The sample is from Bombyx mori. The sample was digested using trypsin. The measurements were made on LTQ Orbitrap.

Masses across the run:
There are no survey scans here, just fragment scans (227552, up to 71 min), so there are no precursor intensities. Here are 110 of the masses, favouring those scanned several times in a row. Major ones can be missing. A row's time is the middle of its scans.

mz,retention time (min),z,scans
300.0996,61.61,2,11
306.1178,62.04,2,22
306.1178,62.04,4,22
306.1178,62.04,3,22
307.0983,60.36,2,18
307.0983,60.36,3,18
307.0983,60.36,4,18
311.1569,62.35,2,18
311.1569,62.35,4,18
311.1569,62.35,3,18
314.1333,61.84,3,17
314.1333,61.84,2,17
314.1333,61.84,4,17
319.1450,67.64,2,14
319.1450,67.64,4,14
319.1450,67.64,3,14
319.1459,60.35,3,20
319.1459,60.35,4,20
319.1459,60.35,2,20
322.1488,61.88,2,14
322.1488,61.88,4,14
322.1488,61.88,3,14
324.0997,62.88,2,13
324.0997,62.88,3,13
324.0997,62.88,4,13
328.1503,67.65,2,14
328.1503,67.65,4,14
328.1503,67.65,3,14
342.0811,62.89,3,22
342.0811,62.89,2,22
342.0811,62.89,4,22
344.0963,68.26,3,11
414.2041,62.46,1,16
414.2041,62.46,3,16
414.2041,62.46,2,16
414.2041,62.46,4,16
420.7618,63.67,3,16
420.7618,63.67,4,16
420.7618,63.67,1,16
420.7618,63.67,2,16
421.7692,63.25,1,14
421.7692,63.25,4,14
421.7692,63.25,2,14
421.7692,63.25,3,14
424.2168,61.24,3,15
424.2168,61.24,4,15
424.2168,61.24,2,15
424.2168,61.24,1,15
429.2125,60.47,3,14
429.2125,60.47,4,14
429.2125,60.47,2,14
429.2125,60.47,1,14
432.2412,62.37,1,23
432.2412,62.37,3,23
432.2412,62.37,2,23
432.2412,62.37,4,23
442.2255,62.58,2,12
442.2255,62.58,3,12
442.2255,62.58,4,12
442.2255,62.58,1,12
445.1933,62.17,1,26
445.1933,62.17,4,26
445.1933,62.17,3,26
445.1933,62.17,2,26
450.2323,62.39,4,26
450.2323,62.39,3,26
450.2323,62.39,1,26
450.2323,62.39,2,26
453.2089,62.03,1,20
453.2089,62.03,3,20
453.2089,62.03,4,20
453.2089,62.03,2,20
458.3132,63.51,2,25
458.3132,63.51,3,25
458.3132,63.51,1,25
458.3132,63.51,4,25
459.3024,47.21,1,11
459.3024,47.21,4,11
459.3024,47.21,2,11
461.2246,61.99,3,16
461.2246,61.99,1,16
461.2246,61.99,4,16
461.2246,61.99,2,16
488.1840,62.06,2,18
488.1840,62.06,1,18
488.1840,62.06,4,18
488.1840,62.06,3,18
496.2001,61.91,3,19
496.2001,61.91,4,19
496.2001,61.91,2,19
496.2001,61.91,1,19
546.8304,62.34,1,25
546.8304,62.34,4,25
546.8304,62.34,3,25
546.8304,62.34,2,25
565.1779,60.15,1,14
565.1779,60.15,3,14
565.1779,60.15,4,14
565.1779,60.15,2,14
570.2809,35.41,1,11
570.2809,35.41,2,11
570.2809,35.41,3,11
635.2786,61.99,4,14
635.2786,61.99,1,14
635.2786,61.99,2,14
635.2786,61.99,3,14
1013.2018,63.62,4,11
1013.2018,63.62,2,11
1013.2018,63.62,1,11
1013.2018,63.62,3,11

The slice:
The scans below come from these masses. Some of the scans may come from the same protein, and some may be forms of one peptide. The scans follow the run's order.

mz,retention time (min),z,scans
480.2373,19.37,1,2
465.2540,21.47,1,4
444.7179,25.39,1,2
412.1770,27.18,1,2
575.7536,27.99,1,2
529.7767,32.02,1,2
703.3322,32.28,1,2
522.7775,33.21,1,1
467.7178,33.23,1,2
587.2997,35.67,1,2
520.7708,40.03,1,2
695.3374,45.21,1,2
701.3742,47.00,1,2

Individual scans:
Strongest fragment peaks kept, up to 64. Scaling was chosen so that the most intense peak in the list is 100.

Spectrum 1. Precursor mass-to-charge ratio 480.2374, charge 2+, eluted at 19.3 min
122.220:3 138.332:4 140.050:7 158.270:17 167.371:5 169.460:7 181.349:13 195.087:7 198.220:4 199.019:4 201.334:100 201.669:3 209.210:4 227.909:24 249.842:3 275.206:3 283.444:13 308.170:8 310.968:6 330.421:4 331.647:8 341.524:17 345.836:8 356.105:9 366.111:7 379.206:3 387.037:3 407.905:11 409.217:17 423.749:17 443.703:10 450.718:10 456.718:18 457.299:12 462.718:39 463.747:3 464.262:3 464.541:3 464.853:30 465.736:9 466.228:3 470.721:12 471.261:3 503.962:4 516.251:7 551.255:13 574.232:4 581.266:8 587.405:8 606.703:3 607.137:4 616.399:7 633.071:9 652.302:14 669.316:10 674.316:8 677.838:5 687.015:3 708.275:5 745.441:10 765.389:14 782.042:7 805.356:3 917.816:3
Peptide: GHLAGDYRA [uncertain]
Protein: Peptidoglycan recognition protein (Q9XTN0), if the peptide is right
Matched peaks:
- 409.217: y3
- 581.266: y5
- 652.302: y6
- 765.389: y7
- 195.087: b2
- 308.170: b3
- 379.206: b4
- 551.255: b6

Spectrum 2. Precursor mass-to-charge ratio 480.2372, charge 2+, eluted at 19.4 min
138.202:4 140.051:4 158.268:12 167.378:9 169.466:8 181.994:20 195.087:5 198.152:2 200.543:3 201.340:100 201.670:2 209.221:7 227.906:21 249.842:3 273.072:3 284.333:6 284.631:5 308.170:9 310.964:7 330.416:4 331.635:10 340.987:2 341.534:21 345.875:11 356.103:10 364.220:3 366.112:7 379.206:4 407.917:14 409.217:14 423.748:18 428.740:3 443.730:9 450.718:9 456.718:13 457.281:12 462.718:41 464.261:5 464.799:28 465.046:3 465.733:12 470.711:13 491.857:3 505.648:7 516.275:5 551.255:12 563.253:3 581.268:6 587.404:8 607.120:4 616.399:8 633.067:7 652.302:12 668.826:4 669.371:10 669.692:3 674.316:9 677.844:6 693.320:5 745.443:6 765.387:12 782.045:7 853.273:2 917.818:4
Peptide: GHLAGDYRA [uncertain]
Protein: Peptidoglycan recognition protein (Q9XTN0), if the peptide is right
Matched peaks:
- 409.217: y3
- 581.268: y5
- 652.302: y6
- 765.387: y7
- 195.087: b2
- 308.170: b3
- 379.206: b4
- 551.255: b6
- 563.253: y5-H2O

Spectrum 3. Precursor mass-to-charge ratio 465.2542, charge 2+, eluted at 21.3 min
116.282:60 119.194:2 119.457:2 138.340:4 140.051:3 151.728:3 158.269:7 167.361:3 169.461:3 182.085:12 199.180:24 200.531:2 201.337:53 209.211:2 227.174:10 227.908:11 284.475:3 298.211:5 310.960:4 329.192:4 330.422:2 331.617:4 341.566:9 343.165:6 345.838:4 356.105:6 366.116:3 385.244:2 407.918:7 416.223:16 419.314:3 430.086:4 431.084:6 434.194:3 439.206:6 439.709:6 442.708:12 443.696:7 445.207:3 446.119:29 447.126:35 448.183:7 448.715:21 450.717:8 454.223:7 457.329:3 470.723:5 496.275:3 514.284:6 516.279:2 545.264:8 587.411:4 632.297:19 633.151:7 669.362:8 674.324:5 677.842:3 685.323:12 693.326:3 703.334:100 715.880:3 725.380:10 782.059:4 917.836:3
Peptide: LIASESPGR [secure]
Protein: Peptidoglycan recognition protein (Q9XTN0)
Matched peaks:
- 329.192: y3
- 416.223: y4
- 545.264: y5
- 632.297: y6
- 703.334: y7
- 227.174: b2
- 298.211: b3
- 385.244: b4
- 514.284: b5
- 685.323: y7-H2O
- 343.165: y7-H2O^2+
- 496.275: b5-H2O
- 199.180: a2

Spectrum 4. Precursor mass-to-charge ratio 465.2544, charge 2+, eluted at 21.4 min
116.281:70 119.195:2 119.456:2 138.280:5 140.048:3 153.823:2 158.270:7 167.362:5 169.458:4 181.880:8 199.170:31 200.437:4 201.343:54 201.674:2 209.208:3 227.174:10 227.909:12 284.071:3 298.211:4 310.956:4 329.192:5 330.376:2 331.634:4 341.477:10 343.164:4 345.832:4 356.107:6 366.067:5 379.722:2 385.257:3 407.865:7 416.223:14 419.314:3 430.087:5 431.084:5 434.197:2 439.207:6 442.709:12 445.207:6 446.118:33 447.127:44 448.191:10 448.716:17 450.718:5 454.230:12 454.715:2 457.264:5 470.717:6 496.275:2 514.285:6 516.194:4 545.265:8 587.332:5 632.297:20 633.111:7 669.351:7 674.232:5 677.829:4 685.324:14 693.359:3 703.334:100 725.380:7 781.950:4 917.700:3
Same precursor as scan 3 and at about the same time. Shared peaks include that scan's b2, b3, b5, y3, y4, y5, y6 and y7.
Peptide: LIASESPGR [secure]
Protein: Peptidoglycan recognition protein (Q9XTN0)
Matched peaks:
- 329.192: y3
- 416.223: y4
- 545.265: y5
- 632.297: y6
- 703.334: y7
- 227.174: b2
- 298.211: b3
- 514.285: b5
- 685.324: y7-H2O
- 343.164: y7-H2O^2+
- 496.275: b5-H2O

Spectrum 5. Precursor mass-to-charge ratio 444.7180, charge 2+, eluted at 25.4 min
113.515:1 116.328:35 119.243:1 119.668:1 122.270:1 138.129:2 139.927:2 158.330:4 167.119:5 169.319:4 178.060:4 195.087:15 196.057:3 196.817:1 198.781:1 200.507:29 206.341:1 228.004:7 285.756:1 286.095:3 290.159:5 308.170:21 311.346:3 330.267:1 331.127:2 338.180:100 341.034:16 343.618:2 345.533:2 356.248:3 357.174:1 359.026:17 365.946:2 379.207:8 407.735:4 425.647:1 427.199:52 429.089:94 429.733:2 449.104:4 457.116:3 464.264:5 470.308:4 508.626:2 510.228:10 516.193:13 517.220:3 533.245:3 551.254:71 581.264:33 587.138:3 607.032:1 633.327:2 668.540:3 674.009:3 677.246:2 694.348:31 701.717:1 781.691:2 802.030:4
Peptide: GHLAGDYR [probable]
Protein: Peptidoglycan recognition protein (Q9XTN0)
Matched peaks:
- 338.180: y2
- 510.228: y4
- 581.264: y5
- 694.348: y6
- 195.087: b2
- 308.170: b3
- 379.207: b4
- 551.254: b6
- 290.159: b3-H2O
- 533.245: b6-H2O
- 357.174: internal LAGD

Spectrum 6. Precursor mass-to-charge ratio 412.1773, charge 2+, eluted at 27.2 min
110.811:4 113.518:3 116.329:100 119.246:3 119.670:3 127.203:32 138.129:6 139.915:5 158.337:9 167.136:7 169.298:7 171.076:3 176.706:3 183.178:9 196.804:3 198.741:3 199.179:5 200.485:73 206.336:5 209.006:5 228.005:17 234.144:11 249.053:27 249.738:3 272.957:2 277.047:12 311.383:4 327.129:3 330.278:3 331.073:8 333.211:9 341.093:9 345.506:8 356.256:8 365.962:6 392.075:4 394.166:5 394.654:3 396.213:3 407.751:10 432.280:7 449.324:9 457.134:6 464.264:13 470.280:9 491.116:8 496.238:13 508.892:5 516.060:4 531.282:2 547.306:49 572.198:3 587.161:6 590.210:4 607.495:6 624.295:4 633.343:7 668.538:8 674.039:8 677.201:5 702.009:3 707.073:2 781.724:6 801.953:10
Peptide: DC[+58.0055]DVVSK [uncertain]
Protein: Peptidoglycan recognition protein (Q9XTN0), if the peptide is right
Matched peaks:
- 234.144: y2
- 333.211: y3
- 432.280: y4
- 547.306: y5
- 277.047: b2
- 392.075: b3
- 590.210: b5
- 572.198: b5-H2O
- 249.053: a2

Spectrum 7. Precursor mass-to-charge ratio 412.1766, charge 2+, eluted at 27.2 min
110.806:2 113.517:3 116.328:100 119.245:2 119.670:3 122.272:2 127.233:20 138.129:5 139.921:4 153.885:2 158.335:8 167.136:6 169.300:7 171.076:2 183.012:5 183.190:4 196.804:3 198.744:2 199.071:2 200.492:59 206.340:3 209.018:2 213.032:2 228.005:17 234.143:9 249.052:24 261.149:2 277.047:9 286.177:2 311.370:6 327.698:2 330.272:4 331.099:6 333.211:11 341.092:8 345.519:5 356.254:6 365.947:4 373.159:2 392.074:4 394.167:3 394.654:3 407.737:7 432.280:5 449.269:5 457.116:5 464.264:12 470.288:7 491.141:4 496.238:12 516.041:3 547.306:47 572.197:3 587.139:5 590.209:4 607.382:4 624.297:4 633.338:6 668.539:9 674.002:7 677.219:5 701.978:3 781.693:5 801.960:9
Peptide: DC[+58.0055]DVVSK [outside chance]
Protein: Peptidoglycan recognition protein (Q9XTN0), if the peptide is right
Matched peaks:
- 234.143: y2
- 333.211: y3
- 432.280: y4
- 547.306: y5
- 277.047: b2
- 392.074: b3
- 491.141: b4
- 590.209: b5
- 572.197: b5-H2O
- 249.052: a2

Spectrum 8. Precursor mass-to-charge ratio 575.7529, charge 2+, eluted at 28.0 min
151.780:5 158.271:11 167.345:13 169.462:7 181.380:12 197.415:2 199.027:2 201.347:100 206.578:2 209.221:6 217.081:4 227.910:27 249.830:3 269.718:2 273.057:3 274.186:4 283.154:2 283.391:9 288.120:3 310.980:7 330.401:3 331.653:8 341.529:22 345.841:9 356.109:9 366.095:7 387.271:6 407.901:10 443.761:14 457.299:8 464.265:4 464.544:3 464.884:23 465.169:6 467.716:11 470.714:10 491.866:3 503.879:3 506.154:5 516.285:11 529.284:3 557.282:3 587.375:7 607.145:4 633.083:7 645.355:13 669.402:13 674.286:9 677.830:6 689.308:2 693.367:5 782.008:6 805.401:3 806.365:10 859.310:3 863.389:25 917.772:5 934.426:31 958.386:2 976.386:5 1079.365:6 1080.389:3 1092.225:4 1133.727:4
Peptide: TDAGC[+58.0055]EELVR [probable]
Protein: Peptidoglycan recognition protein (Q9XTN0)
Matched peaks:
- 274.186: y2
- 387.271: y3
- 645.355: y5
- 806.365: y6
- 863.389: y7
- 934.426: y8
- 467.716: y8^2+
- 217.081: b2
- 288.120: b3
- 506.154: b5
- 976.386: b9
- 859.310: b8-H2O
- 958.386: b9-H2O

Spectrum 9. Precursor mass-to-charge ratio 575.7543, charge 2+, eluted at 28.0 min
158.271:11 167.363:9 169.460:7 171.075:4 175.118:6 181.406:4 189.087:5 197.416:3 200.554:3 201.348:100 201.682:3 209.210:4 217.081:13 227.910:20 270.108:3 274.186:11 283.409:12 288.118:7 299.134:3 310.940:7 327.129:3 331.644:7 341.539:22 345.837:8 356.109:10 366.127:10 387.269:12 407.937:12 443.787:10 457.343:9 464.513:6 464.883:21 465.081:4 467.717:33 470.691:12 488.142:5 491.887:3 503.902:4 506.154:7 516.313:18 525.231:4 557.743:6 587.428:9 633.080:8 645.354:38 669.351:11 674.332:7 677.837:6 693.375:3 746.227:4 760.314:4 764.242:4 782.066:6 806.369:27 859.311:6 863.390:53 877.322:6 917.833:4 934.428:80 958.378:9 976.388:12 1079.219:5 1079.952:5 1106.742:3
The same precursor as scan 8 and at about the same time. The peaks in common include that scan's b9, y2, y3, y5, y6, y7, y8 and y8^2+.
Peptide: TDAGC[+58.0055]EELVR [probable]
Protein: Peptidoglycan recognition protein (Q9XTN0)
Matched peaks:
- 175.118: y1
- 274.186: y2
- 387.269: y3
- 516.313: y4
- 645.354: y5
- 806.369: y6
- 863.390: y7
- 934.428: y8
- 467.717: y8^2+
- 525.231: y9^2+
- 217.081: b2
- 288.118: b3
- 506.154: b5
- 764.242: b7
- 877.322: b8
- 976.388: b9
- 270.108: b3-H2O
- 327.129: b4-H2O
- 488.142: b5-H2O
- 746.227: b7-H2O
- 859.311: b8-H2O
- 958.378: b9-H2O
- 189.087: a2

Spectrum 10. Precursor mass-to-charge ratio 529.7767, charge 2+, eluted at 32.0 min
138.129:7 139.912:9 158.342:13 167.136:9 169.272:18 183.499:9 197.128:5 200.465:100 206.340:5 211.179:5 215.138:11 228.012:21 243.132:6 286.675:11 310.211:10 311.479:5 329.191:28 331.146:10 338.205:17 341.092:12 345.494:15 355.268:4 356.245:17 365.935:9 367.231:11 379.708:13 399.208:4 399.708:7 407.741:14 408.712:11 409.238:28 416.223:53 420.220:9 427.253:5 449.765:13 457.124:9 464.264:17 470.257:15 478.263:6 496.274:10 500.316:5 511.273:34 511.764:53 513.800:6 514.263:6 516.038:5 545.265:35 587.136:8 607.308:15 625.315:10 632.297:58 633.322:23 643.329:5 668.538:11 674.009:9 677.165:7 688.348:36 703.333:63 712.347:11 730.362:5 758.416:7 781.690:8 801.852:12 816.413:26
Compared with scan 4, this peptide measures about 129.04 Da heavier. Shared peaks include that scan's y3, y4, y5, y6 and y7. Shifted by that mass: scan 4's b3 to 427.253 (b4 here), b5 to 643.329 (b6 here).
Peptide: Q(deam)LIASESPGR [secure]
Protein: Peptidoglycan recognition protein (Q9XTN0)
Matched peaks:
- 329.191: y3
- 416.223: y4
- 545.265: y5
- 632.297: y6
- 703.333: y7
- 816.413: y8
- 408.712: y8^2+
- 243.132: b2
- 427.253: b4
- 643.329: b6
- 730.362: b7
- 399.708: y8-H2O^2+
- 338.205: b3-H2O
- 409.238: b4-H2O
- 496.274: b5-H2O
- 625.315: b6-H2O
- 712.347: b7-H2O
- 215.138: a2

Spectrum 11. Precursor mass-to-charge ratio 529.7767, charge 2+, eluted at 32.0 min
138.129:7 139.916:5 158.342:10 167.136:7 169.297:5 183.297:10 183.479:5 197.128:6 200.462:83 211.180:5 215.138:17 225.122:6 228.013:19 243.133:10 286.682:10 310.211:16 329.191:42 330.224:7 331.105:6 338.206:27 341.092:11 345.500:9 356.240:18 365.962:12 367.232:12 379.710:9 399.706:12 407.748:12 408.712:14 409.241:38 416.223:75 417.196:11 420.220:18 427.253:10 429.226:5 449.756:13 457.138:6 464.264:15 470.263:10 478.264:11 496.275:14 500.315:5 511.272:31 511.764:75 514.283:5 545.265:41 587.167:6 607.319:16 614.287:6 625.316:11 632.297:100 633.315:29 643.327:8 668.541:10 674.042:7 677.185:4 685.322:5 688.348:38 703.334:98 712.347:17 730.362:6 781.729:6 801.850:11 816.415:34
The same precursor as scan 10 and at about the same time. The peaks in common include scan 10's b7, y3, y4, y5, y6, y7, y8 and y8^2+.
Peptide: Q(deam)LIASESPGR [secure]
Protein: Peptidoglycan recognition protein (Q9XTN0)
Matched peaks:
- 329.191: y3
- 416.223: y4
- 545.265: y5
- 632.297: y6
- 703.334: y7
- 816.415: y8
- 408.712: y8^2+
- 243.133: b2
- 427.253: b4
- 514.283: b5
- 643.327: b6
- 730.362: b7
- 614.287: y6-H2O
- 685.322: y7-H2O
- 399.706: y8-H2O^2+
- 225.122: b2-H2O
- 338.206: b3-H2O
- 409.241: b4-H2O
- 496.275: b5-H2O
- 625.316: b6-H2O
- 712.347: b7-H2O
- 215.138: a2

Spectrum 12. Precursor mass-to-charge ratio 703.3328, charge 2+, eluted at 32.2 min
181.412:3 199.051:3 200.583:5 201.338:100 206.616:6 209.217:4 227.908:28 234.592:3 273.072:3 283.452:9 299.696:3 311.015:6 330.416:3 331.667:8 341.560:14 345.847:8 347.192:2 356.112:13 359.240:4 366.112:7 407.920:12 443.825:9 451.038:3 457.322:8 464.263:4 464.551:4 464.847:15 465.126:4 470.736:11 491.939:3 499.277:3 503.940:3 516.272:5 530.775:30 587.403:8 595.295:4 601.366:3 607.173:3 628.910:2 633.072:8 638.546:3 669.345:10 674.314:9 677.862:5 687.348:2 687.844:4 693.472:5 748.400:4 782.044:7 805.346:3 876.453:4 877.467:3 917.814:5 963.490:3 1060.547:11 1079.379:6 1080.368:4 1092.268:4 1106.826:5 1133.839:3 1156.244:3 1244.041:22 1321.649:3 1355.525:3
Peptide: TDEPSGAM(ox)LEALR [probable]
Protein: Peptidoglycan recognition protein (Q9XTN0)
Matched peaks:
- 359.240: y3
- 601.366: y5
- 748.400: y6
- 876.453: y8
- 963.490: y9
- 1060.547: y10
- 530.775: y10^2+
- 595.295: y11^2+

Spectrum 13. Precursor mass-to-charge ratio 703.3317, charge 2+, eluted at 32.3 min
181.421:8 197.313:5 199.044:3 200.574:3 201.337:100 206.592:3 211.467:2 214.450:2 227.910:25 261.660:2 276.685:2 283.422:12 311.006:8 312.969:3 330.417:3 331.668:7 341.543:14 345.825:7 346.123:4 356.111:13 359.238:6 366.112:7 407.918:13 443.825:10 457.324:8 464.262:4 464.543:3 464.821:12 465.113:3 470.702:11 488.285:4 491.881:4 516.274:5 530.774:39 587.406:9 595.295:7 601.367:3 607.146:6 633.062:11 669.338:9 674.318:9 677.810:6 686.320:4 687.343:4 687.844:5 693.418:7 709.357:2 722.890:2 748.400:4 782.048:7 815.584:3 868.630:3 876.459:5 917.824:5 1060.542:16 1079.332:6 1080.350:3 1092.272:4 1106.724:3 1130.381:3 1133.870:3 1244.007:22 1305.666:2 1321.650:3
The same precursor as scan 12 and at about the same time. Shared peaks include scan 12's y3, y5, y6, y8, y10, y10^2+ and y11^2+.
Peptide: TDEPSGAM(ox)LEALR [secure]
Protein: Peptidoglycan recognition protein (Q9XTN0)
Matched peaks:
- 359.238: y3
- 488.285: y4
- 601.367: y5
- 748.400: y6
- 876.459: y8
- 1060.542: y10
- 530.774: y10^2+
- 595.295: y11^2+
- 346.123: b3

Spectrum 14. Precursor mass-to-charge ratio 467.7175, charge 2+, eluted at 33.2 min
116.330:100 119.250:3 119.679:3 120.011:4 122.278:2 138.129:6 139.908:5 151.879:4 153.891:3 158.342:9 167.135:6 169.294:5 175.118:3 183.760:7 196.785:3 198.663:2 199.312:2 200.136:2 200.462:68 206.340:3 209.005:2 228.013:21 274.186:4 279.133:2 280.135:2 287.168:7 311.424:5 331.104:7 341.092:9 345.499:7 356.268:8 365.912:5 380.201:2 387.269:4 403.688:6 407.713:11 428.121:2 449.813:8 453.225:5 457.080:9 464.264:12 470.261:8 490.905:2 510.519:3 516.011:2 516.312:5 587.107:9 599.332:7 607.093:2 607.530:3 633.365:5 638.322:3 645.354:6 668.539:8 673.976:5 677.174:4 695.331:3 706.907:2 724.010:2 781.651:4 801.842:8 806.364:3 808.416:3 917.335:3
Relative to scan 8, this peptide measures about 216.07 Da lighter. Recurring here: scan 8's y2, y3, y5 and y6.
Peptide: AGC[+58.0055]EELVR [probable]
Protein: Peptidoglycan recognition protein (Q9XTN0)
Matched peaks:
- 175.118: y1
- 274.186: y2
- 387.269: y3
- 516.312: y4
- 645.354: y5
- 806.364: y6
- 403.688: y6^2+

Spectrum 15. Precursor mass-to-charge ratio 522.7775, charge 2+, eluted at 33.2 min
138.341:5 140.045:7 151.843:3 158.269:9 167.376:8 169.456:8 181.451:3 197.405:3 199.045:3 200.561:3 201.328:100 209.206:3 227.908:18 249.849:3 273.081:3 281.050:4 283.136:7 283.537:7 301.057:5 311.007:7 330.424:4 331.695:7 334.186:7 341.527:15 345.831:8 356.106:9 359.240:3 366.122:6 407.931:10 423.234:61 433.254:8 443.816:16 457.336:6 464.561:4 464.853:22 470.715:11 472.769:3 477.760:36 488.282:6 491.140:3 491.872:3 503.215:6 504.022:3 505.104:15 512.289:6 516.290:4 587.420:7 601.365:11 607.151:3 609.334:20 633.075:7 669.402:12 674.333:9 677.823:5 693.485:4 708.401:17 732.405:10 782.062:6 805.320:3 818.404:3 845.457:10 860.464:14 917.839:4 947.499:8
Compared with scan 13, this peptide measures about 361.11 Da lighter. Shared peaks include that scan's y3, y4 and y5.
Peptide: PSGAMLEALR [probable]
Protein: Peptidoglycan recognition protein (Q9XTN0)
Matched peaks:
- 359.240: y3
- 488.282: y4
- 601.365: y5
- 732.405: y6
- 860.464: y8
- 947.499: y9

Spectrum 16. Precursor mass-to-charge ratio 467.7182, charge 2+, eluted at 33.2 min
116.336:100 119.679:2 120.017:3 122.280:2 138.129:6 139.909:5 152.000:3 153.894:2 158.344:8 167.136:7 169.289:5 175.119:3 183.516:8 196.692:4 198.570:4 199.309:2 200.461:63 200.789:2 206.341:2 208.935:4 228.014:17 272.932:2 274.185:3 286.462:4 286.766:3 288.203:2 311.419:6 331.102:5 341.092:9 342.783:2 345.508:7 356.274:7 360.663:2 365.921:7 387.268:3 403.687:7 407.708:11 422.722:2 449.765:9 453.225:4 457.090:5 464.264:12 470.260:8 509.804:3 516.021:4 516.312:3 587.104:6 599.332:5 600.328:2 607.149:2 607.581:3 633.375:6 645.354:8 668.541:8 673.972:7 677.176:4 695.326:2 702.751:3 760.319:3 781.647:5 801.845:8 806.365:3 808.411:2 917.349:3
Same precursor as scan 14 and at about the same time. The peaks in common include scan 14's y1, y2, y3, y4, y5, y6 and y6^2+.
Peptide: AGC[+58.0055]EELVR [probable]
Protein: Peptidoglycan recognition protein (Q9XTN0)
Matched peaks:
- 175.119: y1
- 274.185: y2
- 387.268: y3
- 516.312: y4
- 645.354: y5
- 806.365: y6
- 403.687: y6^2+
- 760.319: b7

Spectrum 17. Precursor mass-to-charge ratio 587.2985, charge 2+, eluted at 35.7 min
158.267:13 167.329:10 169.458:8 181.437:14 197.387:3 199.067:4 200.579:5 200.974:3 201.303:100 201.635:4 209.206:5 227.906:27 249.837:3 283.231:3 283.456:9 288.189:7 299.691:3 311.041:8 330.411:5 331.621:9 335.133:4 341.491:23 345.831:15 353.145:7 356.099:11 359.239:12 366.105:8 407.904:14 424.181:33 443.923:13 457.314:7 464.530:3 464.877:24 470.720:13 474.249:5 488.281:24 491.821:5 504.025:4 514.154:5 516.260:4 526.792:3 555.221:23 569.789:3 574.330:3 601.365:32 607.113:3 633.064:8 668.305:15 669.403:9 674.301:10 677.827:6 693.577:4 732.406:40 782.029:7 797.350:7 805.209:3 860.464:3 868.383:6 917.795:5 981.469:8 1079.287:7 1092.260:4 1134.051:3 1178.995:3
Relative to scan 15, the neutral mass is about 129.04 Da heavier. Recurring here: scan 15's y3, y4, y5, y6 and y8.
Peptide: EPSGAMLEALR [secure]
Protein: Peptidoglycan recognition protein (Q9XTN0)
Matched peaks:
- 359.239: y3
- 488.281: y4
- 601.365: y5
- 732.406: y6
- 860.464: y8
- 474.249: y9^2+
- 353.145: b4-H2O
- 424.181: b5-H2O
- 555.221: b6-H2O
- 668.305: b7-H2O
- 797.350: b8-H2O
- 868.383: b9-H2O
- 981.469: b10-H2O

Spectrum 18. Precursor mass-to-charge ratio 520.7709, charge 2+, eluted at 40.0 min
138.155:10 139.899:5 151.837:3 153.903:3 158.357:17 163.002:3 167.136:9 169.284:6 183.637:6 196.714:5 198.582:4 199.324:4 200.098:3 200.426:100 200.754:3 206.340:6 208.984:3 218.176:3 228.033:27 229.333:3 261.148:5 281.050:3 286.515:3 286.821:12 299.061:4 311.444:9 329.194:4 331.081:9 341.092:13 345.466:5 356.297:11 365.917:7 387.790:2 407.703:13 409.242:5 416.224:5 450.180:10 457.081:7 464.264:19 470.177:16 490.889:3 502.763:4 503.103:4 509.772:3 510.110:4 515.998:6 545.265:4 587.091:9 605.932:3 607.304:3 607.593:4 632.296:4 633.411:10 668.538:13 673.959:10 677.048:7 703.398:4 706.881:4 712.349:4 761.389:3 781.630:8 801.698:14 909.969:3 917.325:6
Against scan 10, the neutral mass is about 18.01 Da lighter. Recurring here: scan 10's y3, y4, y5 and y6. Shifted by that mass: scan 10's b4 to 409.242, b7 to 712.349.
Peptide: (pyro)-QLIASESPGR [probable]
Protein: Peptidoglycan recognition protein (Q9XTN0)
Matched peaks:
- 329.194: y3
- 416.224: y4
- 545.265: y5
- 632.296: y6
- 409.242: b4
- 712.349: b7
- 607.304: b6-H2O

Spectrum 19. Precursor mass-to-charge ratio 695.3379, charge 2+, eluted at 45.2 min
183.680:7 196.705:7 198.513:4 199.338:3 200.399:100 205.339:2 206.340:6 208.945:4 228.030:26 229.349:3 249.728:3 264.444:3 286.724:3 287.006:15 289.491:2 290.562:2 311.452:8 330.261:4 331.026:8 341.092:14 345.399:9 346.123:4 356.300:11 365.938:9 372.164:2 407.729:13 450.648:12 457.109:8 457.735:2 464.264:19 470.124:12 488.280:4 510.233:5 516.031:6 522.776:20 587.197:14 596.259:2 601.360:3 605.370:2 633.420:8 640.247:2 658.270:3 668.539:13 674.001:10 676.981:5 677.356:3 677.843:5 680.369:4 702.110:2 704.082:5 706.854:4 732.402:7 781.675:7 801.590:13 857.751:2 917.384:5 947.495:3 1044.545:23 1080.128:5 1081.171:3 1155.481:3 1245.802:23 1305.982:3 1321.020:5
Relative to scan 13, the neutral mass is about 15.99 Da lighter. Shared peaks include that scan's b3, y4 and y5. Shifted by that mass, divided by the ion's charge: that scan's y6 to 732.402, y10 to 1044.545, y10^2+ to 522.776.
Peptide: TDEPSGAMLEALR [favoured]
Protein: Peptidoglycan recognition protein (Q9XTN0), if the peptide is right
Matched peaks:
- 488.280: y4
- 601.360: y5
- 732.402: y6
- 947.495: y9
- 1044.545: y10
- 522.776: y10^2+
- 346.123: b3
- 658.270: b7

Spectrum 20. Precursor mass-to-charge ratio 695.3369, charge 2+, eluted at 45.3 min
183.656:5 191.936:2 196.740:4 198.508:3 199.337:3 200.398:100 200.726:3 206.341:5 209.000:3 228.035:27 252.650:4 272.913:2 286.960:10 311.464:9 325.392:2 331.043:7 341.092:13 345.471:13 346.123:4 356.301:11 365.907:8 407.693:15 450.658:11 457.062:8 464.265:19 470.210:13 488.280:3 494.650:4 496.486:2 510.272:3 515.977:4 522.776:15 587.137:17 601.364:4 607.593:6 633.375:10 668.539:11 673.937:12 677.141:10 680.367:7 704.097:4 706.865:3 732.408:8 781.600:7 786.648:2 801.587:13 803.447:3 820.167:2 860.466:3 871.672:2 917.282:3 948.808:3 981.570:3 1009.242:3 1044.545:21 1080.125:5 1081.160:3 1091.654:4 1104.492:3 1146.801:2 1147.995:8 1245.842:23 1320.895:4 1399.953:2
Compared with scan 13, this peptide measures about 15.99 Da lighter. Recurring here: that scan's b3, y4 and y5. Moved by the same mass, divided by the ion's charge: that scan's y6 to 732.408, y8 to 860.466, y10 to 1044.545, y10^2+ to 522.776.
Peptide: TDEPSGAMLEALR [probable]
Protein: Peptidoglycan recognition protein (Q9XTN0)
Matched peaks:
- 488.280: y4
- 601.364: y5
- 732.408: y6
- 803.447: y7
- 860.466: y8
- 1044.545: y10
- 522.776: y10^2+
- 346.123: b3

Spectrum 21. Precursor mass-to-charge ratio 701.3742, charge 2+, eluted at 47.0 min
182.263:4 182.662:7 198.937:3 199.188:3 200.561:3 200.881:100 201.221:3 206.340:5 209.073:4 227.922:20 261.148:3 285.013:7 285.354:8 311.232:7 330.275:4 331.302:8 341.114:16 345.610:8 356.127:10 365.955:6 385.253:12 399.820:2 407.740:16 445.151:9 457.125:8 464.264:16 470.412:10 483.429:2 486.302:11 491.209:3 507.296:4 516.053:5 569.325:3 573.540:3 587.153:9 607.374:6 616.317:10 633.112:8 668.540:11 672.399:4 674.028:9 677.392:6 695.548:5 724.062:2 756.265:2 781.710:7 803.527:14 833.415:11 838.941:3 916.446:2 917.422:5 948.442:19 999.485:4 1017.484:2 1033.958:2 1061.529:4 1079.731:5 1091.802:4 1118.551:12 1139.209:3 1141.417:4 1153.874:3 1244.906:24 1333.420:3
Peptide: IGIGLDC[+58.0055]SVTPLR [probable]
Protein: Selenophosphate synthetase (sps1, Q3HR35)
Matched peaks:
- 385.253: y3
- 486.302: y4
- 672.399: y6
- 833.415: y7
- 948.442: y8
- 1061.529: y9
- 1118.551: y10
- 616.317: y11^2+
- 569.325: b6
- 916.446: b9
- 1017.484: b10
- 999.485: b10-H2O

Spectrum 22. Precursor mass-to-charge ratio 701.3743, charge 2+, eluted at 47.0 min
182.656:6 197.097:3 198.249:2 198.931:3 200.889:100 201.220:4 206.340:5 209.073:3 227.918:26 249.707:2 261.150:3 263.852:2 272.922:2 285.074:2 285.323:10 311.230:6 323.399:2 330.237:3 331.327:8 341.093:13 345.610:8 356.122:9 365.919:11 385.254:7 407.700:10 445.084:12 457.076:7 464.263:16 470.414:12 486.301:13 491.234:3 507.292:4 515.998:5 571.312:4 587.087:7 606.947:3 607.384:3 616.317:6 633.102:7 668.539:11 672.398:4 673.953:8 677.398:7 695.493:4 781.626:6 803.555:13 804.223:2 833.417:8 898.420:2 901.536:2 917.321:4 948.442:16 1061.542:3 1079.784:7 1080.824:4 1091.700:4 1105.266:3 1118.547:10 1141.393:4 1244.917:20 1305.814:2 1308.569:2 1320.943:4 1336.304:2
The same precursor as scan 21 and at about the same time. Recurring here: that scan's y3, y4, y6, y7, y8, y10 and y11^2+.
Peptide: IGIGLDC[+58.0055]SVTPLR [probable]
Protein: Selenophosphate synthetase (sps1, Q3HR35)
Matched peaks:
- 385.254: y3
- 486.301: y4
- 672.398: y6
- 833.417: y7
- 948.442: y8
- 1118.547: y10
- 616.317: y11^2+

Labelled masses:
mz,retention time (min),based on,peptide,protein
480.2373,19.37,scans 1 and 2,GHLAGDYRA (uncertain),"Peptidoglycan recognition protein (Q9XTN0), if the peptide is right"
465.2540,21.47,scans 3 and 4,LIASESPGR,Peptidoglycan recognition protein (Q9XTN0)
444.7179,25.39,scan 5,GHLAGDYR,Peptidoglycan recognition protein (Q9XTN0)
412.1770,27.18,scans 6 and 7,DC[+58.0055]DVVSK (only a guess),"Peptidoglycan recognition protein (Q9XTN0), if the peptide is right"
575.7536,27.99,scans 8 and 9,TDAGC[+58.0055]EELVR,Peptidoglycan recognition protein (Q9XTN0)
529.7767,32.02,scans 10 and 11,Q(deam)LIASESPGR,Peptidoglycan recognition protein (Q9XTN0)
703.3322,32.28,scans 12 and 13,TDEPSGAM(ox)LEALR,Peptidoglycan recognition protein (Q9XTN0)
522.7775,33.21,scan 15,PSGAMLEALR,Peptidoglycan recognition protein (Q9XTN0)
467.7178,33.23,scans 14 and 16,AGC[+58.0055]EELVR,Peptidoglycan recognition protein (Q9XTN0)
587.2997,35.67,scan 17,EPSGAMLEALR,Peptidoglycan recognition protein (Q9XTN0)
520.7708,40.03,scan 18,(pyro)-QLIASESPGR,Peptidoglycan recognition protein (Q9XTN0)
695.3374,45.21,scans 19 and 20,TDEPSGAMLEALR,Peptidoglycan recognition protein (Q9XTN0)
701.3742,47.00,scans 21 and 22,IGIGLDC[+58.0055]SVTPLR,sps1

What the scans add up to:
- Scans 3, 4, 5, 8, 9, 10, 11, 12, 13, 14, 15, 16, 17, 18 and 20: 8 peptides of Peptidoglycan recognition protein (Q9XTN0). These scans cover residues 63-72, 130-142, 152-159 and 165-174 of its 196 residues. Scans 1, 2, 6, 7 and 19 may belong here too.